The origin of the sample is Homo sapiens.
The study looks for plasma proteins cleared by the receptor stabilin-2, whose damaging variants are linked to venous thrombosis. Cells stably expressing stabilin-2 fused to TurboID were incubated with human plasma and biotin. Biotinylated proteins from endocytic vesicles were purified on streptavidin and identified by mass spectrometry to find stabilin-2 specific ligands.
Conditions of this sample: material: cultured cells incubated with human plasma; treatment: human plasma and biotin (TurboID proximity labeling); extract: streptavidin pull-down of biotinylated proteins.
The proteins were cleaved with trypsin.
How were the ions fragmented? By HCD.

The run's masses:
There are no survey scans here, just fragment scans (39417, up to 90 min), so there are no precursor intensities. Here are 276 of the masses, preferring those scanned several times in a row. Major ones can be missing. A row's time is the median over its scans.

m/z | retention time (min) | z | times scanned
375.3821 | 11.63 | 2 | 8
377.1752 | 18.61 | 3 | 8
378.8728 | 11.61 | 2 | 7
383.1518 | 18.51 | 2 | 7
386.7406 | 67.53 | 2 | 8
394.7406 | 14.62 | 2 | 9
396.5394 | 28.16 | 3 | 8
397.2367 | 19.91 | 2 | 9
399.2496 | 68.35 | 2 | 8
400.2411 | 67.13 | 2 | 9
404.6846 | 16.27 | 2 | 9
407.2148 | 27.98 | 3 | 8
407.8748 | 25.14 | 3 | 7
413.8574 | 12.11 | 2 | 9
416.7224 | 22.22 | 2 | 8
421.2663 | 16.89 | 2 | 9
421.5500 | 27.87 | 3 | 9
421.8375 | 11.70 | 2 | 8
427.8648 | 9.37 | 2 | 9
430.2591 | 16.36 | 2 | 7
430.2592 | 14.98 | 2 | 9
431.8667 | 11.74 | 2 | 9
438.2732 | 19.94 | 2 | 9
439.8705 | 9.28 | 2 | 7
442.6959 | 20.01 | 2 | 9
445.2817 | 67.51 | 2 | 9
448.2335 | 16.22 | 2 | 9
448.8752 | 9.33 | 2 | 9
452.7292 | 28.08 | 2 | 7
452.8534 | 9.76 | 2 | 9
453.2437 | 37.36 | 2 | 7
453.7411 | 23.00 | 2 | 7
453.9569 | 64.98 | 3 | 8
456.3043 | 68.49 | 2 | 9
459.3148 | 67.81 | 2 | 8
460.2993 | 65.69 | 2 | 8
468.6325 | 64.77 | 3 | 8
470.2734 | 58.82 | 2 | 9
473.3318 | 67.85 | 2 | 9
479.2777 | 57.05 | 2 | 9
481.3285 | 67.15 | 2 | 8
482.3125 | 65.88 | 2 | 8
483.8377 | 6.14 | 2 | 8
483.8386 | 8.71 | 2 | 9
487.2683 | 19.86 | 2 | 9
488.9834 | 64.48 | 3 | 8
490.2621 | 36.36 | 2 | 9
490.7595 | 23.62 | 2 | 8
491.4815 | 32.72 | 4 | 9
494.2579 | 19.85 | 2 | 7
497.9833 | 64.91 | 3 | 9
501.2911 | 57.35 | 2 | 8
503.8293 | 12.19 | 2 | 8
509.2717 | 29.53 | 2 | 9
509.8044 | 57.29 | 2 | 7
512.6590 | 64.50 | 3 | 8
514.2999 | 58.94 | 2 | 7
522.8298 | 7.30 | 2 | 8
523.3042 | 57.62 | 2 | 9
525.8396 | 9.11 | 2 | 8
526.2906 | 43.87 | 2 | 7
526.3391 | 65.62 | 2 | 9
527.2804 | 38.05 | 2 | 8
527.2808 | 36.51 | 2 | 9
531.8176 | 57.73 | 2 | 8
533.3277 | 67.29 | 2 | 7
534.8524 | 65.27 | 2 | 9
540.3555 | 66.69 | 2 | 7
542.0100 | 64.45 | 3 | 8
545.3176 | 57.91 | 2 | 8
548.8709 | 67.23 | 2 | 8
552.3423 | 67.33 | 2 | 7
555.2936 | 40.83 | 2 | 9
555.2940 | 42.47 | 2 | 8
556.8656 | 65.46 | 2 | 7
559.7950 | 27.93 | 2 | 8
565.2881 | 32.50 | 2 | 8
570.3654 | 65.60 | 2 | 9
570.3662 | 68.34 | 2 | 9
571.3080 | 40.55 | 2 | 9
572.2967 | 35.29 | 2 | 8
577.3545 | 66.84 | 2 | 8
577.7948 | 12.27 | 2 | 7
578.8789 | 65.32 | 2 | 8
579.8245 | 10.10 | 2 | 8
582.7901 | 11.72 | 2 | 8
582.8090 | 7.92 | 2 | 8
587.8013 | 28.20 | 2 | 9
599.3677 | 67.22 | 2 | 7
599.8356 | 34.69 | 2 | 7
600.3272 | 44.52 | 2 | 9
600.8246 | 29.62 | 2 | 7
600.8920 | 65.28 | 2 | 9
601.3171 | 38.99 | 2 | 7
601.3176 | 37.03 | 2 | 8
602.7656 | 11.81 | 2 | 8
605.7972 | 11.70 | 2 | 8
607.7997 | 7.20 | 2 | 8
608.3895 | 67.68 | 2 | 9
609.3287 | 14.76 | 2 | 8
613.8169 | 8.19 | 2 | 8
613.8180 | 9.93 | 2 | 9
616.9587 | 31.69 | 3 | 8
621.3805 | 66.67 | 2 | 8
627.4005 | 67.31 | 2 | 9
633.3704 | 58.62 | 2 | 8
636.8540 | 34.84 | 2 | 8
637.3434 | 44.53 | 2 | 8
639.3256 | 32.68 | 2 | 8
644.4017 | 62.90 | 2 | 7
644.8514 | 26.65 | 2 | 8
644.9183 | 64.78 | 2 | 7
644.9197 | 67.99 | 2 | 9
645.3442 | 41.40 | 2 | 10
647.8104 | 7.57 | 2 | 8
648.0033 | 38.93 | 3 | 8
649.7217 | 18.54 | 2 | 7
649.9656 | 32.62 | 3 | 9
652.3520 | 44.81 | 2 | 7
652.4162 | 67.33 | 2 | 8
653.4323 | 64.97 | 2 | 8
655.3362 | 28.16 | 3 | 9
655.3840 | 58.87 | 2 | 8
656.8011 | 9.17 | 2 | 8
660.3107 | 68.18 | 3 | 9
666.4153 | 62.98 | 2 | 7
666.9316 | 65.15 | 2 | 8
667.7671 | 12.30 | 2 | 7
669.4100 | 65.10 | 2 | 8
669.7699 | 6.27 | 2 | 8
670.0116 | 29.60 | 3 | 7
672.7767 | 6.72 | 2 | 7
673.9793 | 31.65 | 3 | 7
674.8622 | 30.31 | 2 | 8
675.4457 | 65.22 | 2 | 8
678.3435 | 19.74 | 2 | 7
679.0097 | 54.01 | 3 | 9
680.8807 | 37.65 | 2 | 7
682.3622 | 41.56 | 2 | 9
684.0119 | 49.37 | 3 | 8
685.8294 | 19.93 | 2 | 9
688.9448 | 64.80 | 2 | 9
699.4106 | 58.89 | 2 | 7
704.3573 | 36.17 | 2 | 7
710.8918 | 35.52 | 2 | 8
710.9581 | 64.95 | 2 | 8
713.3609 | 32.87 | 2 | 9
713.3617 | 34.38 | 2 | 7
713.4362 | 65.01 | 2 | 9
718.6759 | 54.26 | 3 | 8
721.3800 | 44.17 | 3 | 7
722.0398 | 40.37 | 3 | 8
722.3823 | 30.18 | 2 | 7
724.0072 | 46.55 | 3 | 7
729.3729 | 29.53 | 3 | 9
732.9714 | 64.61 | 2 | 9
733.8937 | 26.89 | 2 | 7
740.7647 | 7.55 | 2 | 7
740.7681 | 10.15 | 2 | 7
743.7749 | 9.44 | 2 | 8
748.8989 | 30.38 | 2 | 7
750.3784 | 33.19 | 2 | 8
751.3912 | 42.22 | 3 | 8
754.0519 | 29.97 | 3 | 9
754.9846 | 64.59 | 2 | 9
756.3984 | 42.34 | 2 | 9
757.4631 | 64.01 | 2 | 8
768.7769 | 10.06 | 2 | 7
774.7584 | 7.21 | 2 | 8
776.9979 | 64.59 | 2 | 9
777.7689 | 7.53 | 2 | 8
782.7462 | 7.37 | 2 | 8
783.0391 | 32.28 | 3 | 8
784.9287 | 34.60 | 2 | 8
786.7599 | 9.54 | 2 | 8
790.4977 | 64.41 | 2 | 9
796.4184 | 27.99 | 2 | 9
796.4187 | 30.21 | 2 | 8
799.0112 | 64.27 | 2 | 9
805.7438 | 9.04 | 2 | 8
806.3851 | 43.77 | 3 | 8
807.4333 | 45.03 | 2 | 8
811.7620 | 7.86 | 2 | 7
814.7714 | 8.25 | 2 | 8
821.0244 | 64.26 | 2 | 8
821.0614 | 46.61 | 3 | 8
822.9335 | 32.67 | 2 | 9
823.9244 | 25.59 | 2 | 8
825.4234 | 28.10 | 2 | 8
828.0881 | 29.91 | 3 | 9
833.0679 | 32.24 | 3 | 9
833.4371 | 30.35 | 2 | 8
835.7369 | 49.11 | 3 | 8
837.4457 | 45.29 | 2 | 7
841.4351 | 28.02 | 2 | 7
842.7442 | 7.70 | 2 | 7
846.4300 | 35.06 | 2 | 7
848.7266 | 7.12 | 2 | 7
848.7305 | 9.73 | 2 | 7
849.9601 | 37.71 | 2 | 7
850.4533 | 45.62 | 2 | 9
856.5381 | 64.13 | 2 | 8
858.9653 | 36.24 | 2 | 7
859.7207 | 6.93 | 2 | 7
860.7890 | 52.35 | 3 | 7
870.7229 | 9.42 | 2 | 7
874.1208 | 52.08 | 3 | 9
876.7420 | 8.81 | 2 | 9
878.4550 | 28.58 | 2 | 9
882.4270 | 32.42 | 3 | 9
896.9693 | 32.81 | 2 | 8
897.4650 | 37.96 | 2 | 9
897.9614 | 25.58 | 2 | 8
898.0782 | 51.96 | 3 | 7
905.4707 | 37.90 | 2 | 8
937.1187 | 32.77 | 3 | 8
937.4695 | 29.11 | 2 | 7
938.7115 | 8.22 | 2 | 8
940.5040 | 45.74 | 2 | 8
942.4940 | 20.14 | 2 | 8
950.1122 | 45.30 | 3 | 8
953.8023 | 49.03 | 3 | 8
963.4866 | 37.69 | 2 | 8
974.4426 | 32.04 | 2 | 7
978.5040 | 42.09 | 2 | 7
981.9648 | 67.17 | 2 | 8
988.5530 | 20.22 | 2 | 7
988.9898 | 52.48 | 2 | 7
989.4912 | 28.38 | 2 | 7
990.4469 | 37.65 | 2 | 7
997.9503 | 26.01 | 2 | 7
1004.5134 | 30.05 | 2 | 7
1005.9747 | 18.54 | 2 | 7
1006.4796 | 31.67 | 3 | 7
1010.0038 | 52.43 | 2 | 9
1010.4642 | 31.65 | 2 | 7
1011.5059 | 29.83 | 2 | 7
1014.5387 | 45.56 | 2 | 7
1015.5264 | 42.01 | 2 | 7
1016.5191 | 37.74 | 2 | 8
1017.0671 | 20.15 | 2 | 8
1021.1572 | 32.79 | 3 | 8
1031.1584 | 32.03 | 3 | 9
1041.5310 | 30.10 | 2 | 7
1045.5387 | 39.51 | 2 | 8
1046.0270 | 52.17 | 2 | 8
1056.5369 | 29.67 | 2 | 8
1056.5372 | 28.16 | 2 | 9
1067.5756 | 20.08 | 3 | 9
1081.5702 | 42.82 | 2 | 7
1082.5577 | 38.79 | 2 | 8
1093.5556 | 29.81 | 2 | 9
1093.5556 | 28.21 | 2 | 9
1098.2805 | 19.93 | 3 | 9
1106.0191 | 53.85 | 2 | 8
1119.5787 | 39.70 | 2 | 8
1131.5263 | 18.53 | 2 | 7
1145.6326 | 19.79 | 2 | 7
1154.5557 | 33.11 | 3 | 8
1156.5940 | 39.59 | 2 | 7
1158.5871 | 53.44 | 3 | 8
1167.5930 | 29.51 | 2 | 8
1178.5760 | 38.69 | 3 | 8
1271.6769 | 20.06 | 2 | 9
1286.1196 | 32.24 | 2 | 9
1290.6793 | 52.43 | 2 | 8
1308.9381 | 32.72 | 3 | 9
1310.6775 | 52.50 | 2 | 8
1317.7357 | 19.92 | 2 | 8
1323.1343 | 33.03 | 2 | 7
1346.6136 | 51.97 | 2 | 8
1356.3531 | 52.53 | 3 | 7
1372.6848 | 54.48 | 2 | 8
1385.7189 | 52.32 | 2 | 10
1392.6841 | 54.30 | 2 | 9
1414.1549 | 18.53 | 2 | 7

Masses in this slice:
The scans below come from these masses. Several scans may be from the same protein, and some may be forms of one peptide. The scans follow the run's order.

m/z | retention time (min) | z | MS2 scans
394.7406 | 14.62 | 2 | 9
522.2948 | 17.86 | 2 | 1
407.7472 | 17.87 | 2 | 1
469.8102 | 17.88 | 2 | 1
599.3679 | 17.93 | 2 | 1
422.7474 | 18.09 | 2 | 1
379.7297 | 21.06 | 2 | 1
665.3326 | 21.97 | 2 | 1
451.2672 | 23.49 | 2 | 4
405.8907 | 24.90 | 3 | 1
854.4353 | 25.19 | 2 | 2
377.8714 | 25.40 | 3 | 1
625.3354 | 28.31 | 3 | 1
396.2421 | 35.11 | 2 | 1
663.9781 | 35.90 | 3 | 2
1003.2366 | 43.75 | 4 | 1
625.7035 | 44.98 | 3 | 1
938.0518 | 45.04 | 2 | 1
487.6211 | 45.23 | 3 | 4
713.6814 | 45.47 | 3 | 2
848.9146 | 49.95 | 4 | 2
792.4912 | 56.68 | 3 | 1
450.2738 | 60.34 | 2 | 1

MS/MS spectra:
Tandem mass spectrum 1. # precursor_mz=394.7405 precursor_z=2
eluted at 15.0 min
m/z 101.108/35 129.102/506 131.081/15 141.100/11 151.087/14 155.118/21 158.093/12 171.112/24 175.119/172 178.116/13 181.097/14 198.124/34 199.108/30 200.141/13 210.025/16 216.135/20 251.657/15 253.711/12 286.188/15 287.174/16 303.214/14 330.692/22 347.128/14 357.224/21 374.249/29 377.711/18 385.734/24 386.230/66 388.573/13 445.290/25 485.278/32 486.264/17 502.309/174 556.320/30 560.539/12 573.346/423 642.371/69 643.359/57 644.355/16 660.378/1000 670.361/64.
Fragment annotation:
  175.119 y1
  303.214 y2
  374.249 y3
  445.290 y4
  502.309 y5
  251.657 y5^2
  573.346 y6
  660.378 y7
  330.692 y7^2
  216.135 b2
  287.174 b3
  486.264 b6
  158.093 y1-NH3
  286.188 y2-NH3
  357.224 y3-NH3
  485.278 y5-NH3
  556.320 y6-NH3
  642.371 y7-H2O
  643.359 y7-NH3
  198.124 b2-H2O
  199.108 b2-NH3
  101.108 a1
  385.734 parent-H2O^2
  386.230 parent-NH3^2
  200.141 int(AK)
Candidate: KSAGAAKR 99%

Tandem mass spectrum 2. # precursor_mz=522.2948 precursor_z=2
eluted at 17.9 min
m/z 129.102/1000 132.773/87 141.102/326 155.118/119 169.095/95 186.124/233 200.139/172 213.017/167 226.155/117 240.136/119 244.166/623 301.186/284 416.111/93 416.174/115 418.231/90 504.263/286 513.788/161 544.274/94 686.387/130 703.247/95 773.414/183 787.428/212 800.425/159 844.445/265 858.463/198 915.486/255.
Fragment annotation:
  244.166 y2
  686.387 y6
  773.414 y7
  844.445 y8
  915.486 y9
  200.139 b2
  544.274 b6
  800.425 b8
  129.102 y1-H2O
  226.155 y2-H2O
  513.788 parent-NH3^2
Candidate: KAASGEAK[Carbamidomethyl]PK 70%

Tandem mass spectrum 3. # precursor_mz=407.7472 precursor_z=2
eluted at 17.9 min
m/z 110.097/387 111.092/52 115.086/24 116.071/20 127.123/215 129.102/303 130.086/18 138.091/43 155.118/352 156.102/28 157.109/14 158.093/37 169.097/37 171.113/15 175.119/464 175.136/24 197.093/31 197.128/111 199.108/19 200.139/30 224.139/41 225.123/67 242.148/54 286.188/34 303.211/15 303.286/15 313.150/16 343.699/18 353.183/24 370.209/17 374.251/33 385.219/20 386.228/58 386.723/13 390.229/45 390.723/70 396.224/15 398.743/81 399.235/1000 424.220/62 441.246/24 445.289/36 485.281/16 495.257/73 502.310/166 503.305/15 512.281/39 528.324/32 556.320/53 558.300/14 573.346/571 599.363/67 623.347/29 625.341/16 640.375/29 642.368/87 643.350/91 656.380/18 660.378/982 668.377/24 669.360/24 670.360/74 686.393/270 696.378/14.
Against scan 1, the neutral mass is about 26.01 Da heavier. Shared peaks include that scan's y1, y2, y3, y4, y5, y6 and y7. Moved by the same mass: scan 1's b2 to 242.148, b6 to 512.281.
Fragment annotation:
  175.119 y1
  303.211 y2
  374.251 y3
  445.289 y4
  502.310 y5
  573.346 y6
  660.378 y7
  155.118 b1
  242.148 b2
  370.209 b4
  441.246 b5
  512.281 b6
  640.375 b7
  157.109 y1-H2O
  158.093 y1-NH3
  286.188 y2-NH3
  485.281 y5-NH3
  556.320 y6-NH3
  642.368 y7-H2O
  643.350 y7-NH3
  224.139 b2-H2O
  225.123 b2-NH3
  353.183 b4-NH3
  424.220 b5-NH3
  495.257 b6-NH3
  623.347 b7-NH3
  127.123 a1
  398.743 parent-H2O^2
  399.235 parent-NH3^2
  200.139 int(AK)
Candidate: [Delta:H(2)C(2)]-KSAGAAKR 90%

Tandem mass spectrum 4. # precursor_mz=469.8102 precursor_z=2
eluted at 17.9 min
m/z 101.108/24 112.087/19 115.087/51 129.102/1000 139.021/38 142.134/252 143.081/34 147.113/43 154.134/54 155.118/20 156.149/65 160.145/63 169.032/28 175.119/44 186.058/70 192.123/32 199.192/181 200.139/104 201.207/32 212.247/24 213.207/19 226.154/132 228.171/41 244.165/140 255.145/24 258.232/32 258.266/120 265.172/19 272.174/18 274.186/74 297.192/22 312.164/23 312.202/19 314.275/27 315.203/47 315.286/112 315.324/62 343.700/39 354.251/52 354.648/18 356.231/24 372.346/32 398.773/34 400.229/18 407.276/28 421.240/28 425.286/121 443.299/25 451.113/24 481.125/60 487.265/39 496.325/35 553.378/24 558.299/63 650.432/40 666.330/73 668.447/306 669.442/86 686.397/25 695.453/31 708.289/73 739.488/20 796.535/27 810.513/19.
Fragment annotation:
  147.113 y1
  244.165 y2
  315.203 y3
  443.299 y4
  668.447 y6
  796.535 y7
  398.773 y7^2
  143.081 b2
  496.325 b5
  695.453 b7
  129.102 y1-H2O
  226.154 y2-H2O
  297.192 y3-H2O
  425.286 y4-H2O
  115.087 a2
  101.108 imm(K)
Candidate: AAKPKKAPK 99%

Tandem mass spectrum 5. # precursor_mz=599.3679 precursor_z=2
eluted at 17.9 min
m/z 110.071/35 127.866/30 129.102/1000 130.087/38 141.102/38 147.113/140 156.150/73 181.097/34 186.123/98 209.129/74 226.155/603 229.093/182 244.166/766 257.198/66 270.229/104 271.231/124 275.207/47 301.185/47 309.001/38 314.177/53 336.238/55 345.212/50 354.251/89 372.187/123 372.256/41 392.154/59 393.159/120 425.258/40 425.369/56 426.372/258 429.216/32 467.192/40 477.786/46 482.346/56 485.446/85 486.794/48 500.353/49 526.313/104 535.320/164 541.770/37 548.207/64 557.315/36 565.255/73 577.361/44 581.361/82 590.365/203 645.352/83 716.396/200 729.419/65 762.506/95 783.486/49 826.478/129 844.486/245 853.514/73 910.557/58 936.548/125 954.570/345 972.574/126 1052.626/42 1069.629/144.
Fragment annotation:
  147.113 y1
  244.166 y2
  345.212 y3
  645.352 y7
  716.396 y8
  844.486 y9
  972.574 y10
  486.794 y10^2
  1069.629 y11
  535.320 y11^2
  226.155 b2
  354.251 b3
  482.346 b4
  853.514 b9
  954.570 b10
  477.786 b10^2
  526.313 b11^2
  129.102 y1-H2O
  130.087 y1-NH3
  314.177 y7-H2O^2
  826.478 y9-H2O
  1052.626 y11-NH3
  209.129 b2-NH3
  336.238 b3-H2O
  936.548 b10-H2O
  590.365 parent-H2O^2
  257.198 int(KK)
  301.185 int(KAT)
Candidate: KPKKATGAATPK 99%

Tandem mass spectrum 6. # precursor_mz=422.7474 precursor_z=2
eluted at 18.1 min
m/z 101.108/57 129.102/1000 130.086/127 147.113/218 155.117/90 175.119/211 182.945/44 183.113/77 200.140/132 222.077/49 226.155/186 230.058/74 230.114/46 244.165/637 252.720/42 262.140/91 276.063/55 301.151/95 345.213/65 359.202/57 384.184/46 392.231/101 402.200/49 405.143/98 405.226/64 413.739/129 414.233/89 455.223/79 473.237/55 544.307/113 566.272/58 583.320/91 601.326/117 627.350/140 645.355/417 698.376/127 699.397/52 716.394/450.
Compared with scan 5, this peptide measures about 353.24 Da lighter. The peaks in common include scan 5's y1, y2, y3, y7 and y8. Shifted by that mass: that scan's b10 to 601.326 (b7 here).
Fragment annotation:
  147.113 y1
  244.165 y2
  345.213 y3
  544.307 y6
  645.355 y7
  716.394 y8
  200.140 b2
  601.326 b7
  698.376 b8
  129.102 y1-H2O
  130.086 y1-NH3
  226.155 y2-H2O
  627.350 y7-H2O
  183.113 b2-NH3
  583.320 b7-H2O
  101.108 a1
  413.739 parent-H2O^2
  414.233 parent-NH3^2
  230.114 int(ATG)
  301.151 int(ATGA)
Candidate: KATGAATPK 99%

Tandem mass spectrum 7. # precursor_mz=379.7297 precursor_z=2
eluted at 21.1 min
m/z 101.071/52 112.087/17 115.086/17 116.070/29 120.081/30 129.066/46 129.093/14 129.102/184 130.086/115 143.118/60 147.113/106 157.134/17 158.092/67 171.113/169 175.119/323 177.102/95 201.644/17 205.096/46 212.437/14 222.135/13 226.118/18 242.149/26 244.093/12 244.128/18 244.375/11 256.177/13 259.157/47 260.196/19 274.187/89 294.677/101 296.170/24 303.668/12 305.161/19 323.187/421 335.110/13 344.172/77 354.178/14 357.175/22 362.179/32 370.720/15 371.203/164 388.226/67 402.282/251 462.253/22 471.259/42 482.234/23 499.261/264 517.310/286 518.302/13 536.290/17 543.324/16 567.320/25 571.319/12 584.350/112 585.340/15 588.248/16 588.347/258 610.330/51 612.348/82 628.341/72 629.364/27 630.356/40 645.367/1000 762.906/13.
Fragment annotation:
  175.119 y1
  274.187 y2
  402.282 y3
  517.310 y4
  259.157 y4^2
  588.347 y5
  294.677 y5^2
  645.367 y6
  323.187 y6^2
  171.113 b2
  242.149 b3
  357.175 b4
  158.092 y1-NH3
  256.177 y2-H2O
  571.319 y5-NH3
  628.341 y6-NH3
  143.118 a2
  370.720 parent-H2O^2
  101.071 int(GA-CO)
  129.066 int(GA)
  244.093 int(GAD)
  244.128 int(DK)
  112.087 imm(R-NH3)
Candidate: LGADKVR 99%

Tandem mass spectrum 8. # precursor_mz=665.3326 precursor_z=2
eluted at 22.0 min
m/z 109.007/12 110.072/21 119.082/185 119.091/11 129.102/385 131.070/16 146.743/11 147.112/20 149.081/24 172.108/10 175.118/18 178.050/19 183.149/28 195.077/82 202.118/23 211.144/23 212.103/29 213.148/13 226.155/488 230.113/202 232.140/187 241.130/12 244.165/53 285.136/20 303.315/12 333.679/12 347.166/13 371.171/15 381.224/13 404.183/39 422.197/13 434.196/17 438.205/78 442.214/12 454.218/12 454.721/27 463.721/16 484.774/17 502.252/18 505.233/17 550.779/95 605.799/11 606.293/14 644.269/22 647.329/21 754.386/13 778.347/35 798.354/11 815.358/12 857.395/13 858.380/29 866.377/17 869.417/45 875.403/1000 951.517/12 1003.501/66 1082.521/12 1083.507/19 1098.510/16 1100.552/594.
Fragment annotation:
  175.118 y1
  232.140 y2
  347.166 y3
  434.196 y4
  505.233 y5
  778.347 y7
  875.403 y8
  438.205 y8^2
  1003.501 y9
  502.252 y9^2
  1100.552 y10
  550.779 y10^2
  230.113 b2
  1098.510 b10
  857.395 y8-H2O
  858.380 y8-NH3
  1082.521 y10-H2O
  1083.507 y10-NH3
  605.799 y11-H2O^2
  606.293 y11-NH3^2
  212.103 b2-H2O
  202.118 a2
  183.149 int(PI-CO)
  211.144 int(PI)
  226.155 int(PK)
  371.171 int(PIC[Carbamidomethyl])
  442.214 int(PIC[Carbamidomethyl]A)
  644.269 int(PIC[Carbamidomethyl]ASD)
Candidate: TQPKPIC[Carbamidomethyl]ASDGR 99%

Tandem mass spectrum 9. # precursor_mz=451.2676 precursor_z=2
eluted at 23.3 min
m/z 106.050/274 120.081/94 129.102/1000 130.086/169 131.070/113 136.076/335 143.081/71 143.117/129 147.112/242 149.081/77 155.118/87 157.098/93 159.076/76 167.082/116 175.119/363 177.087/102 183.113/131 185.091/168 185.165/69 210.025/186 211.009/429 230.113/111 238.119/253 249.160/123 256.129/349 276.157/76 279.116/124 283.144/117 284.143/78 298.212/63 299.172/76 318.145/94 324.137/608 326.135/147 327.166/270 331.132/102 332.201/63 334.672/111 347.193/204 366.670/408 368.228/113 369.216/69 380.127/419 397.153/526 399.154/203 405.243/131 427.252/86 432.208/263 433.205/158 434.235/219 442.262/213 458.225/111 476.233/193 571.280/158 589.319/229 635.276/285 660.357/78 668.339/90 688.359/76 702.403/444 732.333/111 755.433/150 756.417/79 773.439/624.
Fragment annotation:
  147.112 y1
  276.157 y2
  347.193 y3
  476.233 y4
  589.319 y5
  702.403 y6
  773.439 y7
  755.433 b7
  129.102 y1-H2O
  130.086 y1-NH3
  458.225 y4-H2O
  756.417 y7-NH3
  183.113 b2-NH3
  369.216 b7-H2O^2
  442.262 parent-H2O^2
  298.212 int(ALI)
  427.252 int(ALIE)
Candidate: KALIEAEK 90%

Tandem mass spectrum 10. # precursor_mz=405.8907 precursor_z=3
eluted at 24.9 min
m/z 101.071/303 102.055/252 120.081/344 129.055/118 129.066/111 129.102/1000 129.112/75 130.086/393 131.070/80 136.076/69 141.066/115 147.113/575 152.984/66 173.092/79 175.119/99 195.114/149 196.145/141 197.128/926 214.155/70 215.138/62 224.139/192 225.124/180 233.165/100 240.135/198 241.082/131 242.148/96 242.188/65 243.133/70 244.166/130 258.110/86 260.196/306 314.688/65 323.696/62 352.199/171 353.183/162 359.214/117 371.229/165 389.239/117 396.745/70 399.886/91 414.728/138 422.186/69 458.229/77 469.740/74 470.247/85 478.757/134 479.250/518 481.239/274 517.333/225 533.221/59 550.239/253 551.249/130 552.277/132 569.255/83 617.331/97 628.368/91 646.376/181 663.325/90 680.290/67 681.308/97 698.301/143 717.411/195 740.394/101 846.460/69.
Fragment annotation:
  147.113 y1
  260.196 y2
  389.239 y3
  517.333 y4
  646.376 y5
  323.696 y5^2
  717.411 y6
  359.214 y6^2
  846.460 y7
  242.148 b2
  129.102 y1-H2O
  130.086 y1-NH3
  242.188 y2-H2O
  371.229 y3-H2O
  628.368 y5-H2O
  314.688 y5-H2O^2
  414.728 y7-H2O^2
  478.757 y8-H2O^2
  479.250 y8-NH3^2
  224.139 b2-H2O
  225.124 b2-NH3
  352.199 b3-H2O
  353.183 b3-NH3
  481.239 b4-H2O
  552.277 b5-H2O
  101.071 a1
  214.155 a2
  399.886 parent-H2O^3
  215.138 int(EL-CO)
  243.133 int(EL)
  258.110 int(QE)
  102.055 imm(E)
Candidate: QLQEAEKELK 99%

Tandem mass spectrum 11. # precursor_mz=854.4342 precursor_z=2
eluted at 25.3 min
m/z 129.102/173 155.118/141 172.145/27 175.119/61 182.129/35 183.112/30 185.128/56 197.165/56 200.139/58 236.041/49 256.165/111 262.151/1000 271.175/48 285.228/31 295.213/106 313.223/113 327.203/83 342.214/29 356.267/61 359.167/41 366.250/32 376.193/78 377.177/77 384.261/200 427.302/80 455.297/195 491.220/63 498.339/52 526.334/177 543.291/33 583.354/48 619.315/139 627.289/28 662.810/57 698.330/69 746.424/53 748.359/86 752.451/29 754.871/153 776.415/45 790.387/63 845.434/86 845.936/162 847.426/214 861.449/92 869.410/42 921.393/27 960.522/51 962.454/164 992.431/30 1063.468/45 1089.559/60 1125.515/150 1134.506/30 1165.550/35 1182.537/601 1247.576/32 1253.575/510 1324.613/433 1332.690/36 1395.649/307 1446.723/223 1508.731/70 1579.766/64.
Fragment annotation:
  175.119 y1
  262.151 y2
  377.177 y3
  491.220 y4
  619.315 y5
  748.359 y6
  847.426 y7
  962.454 y8
  1125.515 y9
  1182.537 y10
  1253.575 y11
  627.289 y11^2
  1324.613 y12
  662.810 y12^2
  1395.649 y13
  698.330 y13^2
  1508.731 y14
  754.871 y14^2
  1579.766 y15
  790.387 y15^2
  200.139 b2
  313.223 b3
  384.261 b4
  455.297 b5
  526.334 b6
  583.354 b7
  746.424 b8
  861.449 b9
  960.522 b10
  1089.559 b11
  1446.723 b14
  359.167 y3-H2O
  182.129 b2-H2O
  183.112 b2-NH3
  295.213 b3-H2O
  366.250 b4-H2O
  172.145 a2
  285.228 a3
  356.267 a4
  427.302 a5
  498.339 a6
  845.434 parent-H2O^2
  185.128 int(AL)
  256.165 int(ALA)
  327.203 int(ALAA)
  845.936 parent-H2O^2 isotope
Candidate: KALAAAGYDVEKNN[Deamidated]SR 90%; or KALAAAGYDVEKN[Deamidated]NSR 5%

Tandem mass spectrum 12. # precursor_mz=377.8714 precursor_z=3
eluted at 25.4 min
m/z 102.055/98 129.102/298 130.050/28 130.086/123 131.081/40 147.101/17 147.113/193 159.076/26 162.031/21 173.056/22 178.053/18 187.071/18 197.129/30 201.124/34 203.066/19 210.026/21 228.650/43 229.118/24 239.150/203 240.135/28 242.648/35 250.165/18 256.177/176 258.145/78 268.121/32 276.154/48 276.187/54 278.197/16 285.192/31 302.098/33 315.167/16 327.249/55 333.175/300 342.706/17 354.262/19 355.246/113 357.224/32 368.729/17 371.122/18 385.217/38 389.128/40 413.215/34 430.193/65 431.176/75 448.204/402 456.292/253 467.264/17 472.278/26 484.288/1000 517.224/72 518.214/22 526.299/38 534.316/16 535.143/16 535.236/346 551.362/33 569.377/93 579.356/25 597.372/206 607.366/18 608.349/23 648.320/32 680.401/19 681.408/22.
Fragment annotation: nothing assigned
Candidate: unassigned

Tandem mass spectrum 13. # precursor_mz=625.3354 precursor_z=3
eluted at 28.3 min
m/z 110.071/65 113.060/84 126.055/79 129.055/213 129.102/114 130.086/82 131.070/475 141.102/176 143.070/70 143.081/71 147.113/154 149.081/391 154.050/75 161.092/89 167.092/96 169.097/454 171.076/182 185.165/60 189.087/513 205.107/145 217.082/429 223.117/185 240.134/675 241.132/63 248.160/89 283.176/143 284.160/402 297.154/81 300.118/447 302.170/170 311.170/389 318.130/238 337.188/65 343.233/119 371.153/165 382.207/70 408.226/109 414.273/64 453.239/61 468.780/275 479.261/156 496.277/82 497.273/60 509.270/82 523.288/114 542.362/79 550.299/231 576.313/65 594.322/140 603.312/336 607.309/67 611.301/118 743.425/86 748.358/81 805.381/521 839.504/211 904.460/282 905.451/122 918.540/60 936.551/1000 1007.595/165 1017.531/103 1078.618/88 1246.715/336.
Fragment annotation:
  147.113 y1
  343.233 y3
  414.273 y4
  542.362 y5
  839.504 y8
  936.551 y9
  468.780 y9^2
  1007.595 y10
  1078.618 y11
  1246.715 y13
  743.425 y16^2
  217.082 b2
  318.130 b3
  129.102 y1-H2O
  130.086 y1-NH3
  918.540 y9-H2O
  300.118 b3-H2O
  371.153 b4-H2O
  189.087 a2
  240.134 int(APA)
  311.170 int(APAA)
  337.188 int(PAAP)
  408.226 int(PAAPA)
  479.261 int(PAAPAA)
  497.273 int(PAEKA)
  523.288 int(PPAEK)
  594.322 int(PPAEKA)
Candidate: SETAPAAPAAAPPAEKAPVK 90%

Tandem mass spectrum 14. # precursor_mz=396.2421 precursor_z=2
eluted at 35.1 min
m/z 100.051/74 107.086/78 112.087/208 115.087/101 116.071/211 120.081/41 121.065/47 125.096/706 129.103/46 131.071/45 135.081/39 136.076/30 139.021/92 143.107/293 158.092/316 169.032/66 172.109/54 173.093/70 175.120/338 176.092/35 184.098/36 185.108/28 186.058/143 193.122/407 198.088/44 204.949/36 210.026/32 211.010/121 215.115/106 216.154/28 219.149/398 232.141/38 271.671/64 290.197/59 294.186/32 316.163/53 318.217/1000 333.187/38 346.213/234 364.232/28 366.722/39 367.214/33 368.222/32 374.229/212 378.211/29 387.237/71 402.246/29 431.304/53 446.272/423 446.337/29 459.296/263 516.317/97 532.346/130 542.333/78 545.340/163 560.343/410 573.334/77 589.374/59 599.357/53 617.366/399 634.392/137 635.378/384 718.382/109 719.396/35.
Fragment annotation:
  175.120 y1
  232.141 y2
  333.187 y3
  446.272 y4
  346.213 b3
  459.296 b4
  560.343 b5
  617.366 b6
  158.092 y1-NH3
  215.115 y2-NH3
  316.163 y3-NH3
  542.333 b5-H2O
  599.357 b6-H2O
  318.217 a3
  431.304 a4
  532.346 a5
  589.374 a6
  387.237 parent-H2O^2
  112.087 imm(R-NH3)
  120.081 imm(F)
Candidate: VVFITGR 65%

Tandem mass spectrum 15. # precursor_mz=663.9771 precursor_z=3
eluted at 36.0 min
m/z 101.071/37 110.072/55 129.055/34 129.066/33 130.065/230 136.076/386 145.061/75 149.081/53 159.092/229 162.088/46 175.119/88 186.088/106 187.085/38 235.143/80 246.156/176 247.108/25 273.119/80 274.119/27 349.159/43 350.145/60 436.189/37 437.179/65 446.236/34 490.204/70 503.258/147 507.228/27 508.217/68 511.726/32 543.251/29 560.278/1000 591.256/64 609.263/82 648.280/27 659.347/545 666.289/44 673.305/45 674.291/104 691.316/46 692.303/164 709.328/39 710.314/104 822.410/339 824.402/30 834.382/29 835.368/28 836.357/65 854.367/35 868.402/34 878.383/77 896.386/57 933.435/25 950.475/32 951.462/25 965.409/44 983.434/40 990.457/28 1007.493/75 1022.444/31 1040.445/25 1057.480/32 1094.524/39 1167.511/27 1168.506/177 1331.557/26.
Fragment annotation: nothing assigned
Candidate: no peptide assigned

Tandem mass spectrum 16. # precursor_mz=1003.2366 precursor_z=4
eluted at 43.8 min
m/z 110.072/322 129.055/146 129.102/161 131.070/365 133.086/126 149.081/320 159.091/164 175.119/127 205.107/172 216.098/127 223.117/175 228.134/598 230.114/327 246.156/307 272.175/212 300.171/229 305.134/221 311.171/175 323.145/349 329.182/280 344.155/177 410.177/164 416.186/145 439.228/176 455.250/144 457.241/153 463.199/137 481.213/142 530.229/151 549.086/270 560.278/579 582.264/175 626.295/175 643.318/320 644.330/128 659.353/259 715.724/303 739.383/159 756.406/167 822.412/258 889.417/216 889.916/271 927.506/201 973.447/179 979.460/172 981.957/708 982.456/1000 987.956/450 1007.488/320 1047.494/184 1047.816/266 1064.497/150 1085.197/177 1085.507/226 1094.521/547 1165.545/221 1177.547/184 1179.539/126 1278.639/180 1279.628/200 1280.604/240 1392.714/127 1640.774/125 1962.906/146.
Fragment annotation: nothing assigned
Candidate: no peptide assigned

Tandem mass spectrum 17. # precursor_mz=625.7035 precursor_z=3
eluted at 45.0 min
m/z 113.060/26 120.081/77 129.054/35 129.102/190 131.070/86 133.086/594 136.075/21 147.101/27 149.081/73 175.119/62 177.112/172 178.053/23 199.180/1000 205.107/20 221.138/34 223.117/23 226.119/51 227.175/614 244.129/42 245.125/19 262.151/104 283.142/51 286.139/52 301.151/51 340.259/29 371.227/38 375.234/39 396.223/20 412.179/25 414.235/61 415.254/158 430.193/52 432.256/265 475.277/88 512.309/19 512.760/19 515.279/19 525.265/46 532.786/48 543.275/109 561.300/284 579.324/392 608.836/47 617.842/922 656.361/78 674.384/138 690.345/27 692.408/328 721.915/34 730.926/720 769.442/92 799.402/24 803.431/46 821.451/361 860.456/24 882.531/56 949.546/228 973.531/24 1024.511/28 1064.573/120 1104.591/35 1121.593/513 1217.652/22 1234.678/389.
Fragment annotation:
  1234.678 y11
  617.842 y11^2
  227.175 b2
  340.259 b3
  512.309 b5
  769.442 b7
  882.531 b8
  721.915 b13^2
  129.102 y1-H2O
  244.129 y2-H2O
  414.235 y4-H2O
  1217.652 y11-NH3
  608.836 y11-H2O^2
  199.180 a2
  286.139 int(IGD)
  301.151 int(GDK)
  371.227 int(KEI)
  430.193 int(GDKE)
  120.081 imm(F)
Candidate: LIIGDKEIFGISRGIDK selected as M+1 30%

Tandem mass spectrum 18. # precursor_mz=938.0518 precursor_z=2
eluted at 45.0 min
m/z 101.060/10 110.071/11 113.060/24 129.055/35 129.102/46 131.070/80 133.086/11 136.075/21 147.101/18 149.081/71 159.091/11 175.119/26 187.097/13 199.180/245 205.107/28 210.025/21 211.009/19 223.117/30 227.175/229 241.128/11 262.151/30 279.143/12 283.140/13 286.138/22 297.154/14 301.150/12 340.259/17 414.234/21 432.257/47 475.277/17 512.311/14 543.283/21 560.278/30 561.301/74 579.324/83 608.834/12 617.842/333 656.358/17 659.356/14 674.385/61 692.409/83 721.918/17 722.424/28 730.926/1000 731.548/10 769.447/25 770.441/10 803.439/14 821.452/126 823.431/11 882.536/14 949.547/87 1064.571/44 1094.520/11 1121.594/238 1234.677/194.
Fragment annotation:
  1234.677 y11
  617.842 y11^2
  227.175 b2
  340.259 b3
  512.311 b5
  769.447 b7
  882.536 b8
  721.918 b13^2
  129.102 y1-H2O
  414.234 y4-H2O
  608.834 y11-H2O^2
  199.180 a2
  286.138 int(IGD)
  301.150 int(GDK)
  722.424 b13^2 isotope
Candidate: LIIGDKEIFGISRGIDK selected as M+1 45%

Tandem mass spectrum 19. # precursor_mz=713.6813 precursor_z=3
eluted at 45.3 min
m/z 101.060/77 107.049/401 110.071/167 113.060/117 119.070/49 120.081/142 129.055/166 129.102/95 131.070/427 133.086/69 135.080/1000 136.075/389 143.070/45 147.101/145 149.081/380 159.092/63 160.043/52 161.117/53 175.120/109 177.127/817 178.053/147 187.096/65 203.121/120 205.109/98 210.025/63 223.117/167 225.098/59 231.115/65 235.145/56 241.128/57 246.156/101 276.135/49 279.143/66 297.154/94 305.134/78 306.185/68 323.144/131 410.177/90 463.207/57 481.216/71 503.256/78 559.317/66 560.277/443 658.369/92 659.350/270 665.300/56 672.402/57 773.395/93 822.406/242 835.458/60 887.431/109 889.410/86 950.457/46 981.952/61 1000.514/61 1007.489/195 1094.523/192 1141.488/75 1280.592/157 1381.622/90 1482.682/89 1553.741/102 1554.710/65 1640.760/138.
Fragment annotation: nothing assigned
Candidate: unknown

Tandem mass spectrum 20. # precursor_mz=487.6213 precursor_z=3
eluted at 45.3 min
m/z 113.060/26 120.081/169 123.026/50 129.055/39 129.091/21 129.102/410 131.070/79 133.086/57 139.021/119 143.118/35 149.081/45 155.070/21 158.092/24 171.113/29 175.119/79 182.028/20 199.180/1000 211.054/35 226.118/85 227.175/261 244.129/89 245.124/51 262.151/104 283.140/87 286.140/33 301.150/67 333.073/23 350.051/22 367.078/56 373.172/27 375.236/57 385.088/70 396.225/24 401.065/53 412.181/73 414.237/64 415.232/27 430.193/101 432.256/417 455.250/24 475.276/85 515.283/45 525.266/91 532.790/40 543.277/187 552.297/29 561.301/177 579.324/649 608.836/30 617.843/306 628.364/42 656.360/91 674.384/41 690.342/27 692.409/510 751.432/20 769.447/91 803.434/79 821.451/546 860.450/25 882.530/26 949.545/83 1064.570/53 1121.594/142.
Fragment annotation:
  175.119 y1
  262.151 y2
  375.236 y3
  432.256 y4
  579.324 y5
  692.409 y6
  821.451 y7
  949.545 y8
  475.276 y8^2
  1064.570 y9
  532.790 y9^2
  1121.594 y10
  561.301 y10^2
  617.843 y11^2
  674.384 y12^2
  227.175 b2
  769.447 b7
  882.530 b8
  158.092 y1-NH3
  245.124 y2-NH3
  415.232 y4-NH3
  803.434 y7-H2O
  552.297 y10-H2O^2
  608.836 y11-H2O^2
  751.432 b7-H2O
  199.180 a2
  143.118 int(IG-CO)
  171.113 int(IG)
  244.129 int(DK)
  286.140 int(IGD)
  301.150 int(GDK)
  373.172 int(DKE)
  414.237 int(IGDK)
  430.193 int(GDKE)
  120.081 imm(F)
Candidate: LIIGDKEIFGISR 99%

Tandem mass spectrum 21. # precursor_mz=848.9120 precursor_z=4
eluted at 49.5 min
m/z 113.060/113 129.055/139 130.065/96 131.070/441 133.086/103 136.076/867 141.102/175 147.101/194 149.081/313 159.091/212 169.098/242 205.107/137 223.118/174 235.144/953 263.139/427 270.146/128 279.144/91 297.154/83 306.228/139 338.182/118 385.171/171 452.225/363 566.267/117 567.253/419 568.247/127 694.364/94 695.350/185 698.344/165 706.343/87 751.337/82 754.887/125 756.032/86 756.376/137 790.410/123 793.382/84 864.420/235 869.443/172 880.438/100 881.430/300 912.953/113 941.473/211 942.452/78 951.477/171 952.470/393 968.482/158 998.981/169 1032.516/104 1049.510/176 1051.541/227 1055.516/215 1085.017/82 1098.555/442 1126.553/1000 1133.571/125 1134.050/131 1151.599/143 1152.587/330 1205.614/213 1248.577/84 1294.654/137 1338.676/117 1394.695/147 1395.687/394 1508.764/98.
Fragment annotation: nothing assigned
Candidate: no peptide assigned

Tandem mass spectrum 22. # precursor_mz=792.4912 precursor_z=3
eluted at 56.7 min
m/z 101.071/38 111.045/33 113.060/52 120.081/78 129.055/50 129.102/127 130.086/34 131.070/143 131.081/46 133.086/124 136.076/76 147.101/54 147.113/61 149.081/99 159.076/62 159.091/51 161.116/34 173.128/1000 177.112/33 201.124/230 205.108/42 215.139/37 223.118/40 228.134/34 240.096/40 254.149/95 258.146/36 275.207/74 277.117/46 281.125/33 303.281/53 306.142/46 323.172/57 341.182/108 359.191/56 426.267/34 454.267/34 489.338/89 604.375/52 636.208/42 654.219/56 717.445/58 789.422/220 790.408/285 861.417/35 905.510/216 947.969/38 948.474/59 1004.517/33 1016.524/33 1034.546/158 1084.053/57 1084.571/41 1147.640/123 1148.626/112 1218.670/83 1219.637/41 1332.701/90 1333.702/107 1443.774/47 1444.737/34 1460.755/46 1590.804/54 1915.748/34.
Fragment annotation: nothing assigned
Candidate: no confident match

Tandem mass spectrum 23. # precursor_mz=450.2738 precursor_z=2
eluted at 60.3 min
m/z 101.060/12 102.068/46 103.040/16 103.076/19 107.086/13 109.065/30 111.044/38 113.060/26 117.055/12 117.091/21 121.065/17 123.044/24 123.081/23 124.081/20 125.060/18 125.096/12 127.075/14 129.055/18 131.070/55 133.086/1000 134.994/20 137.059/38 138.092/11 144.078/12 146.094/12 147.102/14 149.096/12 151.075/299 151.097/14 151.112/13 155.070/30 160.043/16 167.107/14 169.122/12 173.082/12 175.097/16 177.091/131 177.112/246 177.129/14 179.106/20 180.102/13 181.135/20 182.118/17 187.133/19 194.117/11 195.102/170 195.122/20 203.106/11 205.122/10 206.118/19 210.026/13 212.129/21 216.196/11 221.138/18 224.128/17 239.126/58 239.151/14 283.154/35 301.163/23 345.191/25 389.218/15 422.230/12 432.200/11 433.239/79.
Fragment annotation: nothing assigned
Candidate: no reliable match

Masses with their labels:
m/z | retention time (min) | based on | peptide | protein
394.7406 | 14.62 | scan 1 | KSAGAAKR | H1-4
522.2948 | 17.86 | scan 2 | KAASGEAK[Carbamidomethyl]PK (uncertain) | H1-4 (or a close relative), if the peptide is right
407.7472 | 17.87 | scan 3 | [Delta:H(2)C(2)]-KSAGAAKR | H1-4
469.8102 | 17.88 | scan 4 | AAKPKKAPK | H1-4
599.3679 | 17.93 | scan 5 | KPKKATGAATPK | H1-4
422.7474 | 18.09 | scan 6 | KATGAATPK | H1-4
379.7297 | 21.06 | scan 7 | LGADKVR | birA of Escherichia coli, a contaminant
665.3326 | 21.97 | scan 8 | TQPKPIC[Carbamidomethyl]ASDGR | SMOC1
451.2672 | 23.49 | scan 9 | KALIEAEK | ERLIN2
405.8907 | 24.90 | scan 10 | QLQEAEKELK | LAMC1
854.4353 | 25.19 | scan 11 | KALAAAGYDVEKNN[Deamidated]SR (site uncertain) | H1-4 (or a close relative)
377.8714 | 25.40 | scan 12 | unknown | -
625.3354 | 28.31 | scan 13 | SETAPAAPAAAPPAEKAPVK | H1-2
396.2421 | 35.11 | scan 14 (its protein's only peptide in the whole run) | VVFITGR (uncertain) | AGBL4, if the peptide is right (rests on one peptide)
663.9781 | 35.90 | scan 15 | unknown | -
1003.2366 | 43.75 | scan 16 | unknown | -
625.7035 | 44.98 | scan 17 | LIIGDKEIFGISRGIDK selected as M+1 (only a guess) | birA of Escherichia coli, a contaminant, if the peptide is right
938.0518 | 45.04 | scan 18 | LIIGDKEIFGISRGIDK selected as M+1 (only a guess) | birA of Escherichia coli, a contaminant, if the peptide is right
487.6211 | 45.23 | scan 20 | LIIGDKEIFGISR | birA of Escherichia coli, a contaminant
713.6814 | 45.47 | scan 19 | unknown | -
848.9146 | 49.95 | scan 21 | unknown | -
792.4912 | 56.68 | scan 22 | unknown | -
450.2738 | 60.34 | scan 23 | unknown | -

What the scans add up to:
- Scans 1, 3, 4, 5, 6 and 11: 5 peptides of Histone H1.4 (H1-4, P10412). These scans cover residues 26-33, 64-79, 137-148 and 178-186 of its 219 residues. 1 of the peptides could also come from a close relative. Scan 2 may belong here too.
- Scans 7 and 20: 2 peptides of Bifunctional ligase/repressor BirA (birA, P06709, Escherichia coli), a common contaminant. These scans cover residues 164-170 and 278-290 of its 321 residues. Scans 17 and 18 may belong here too.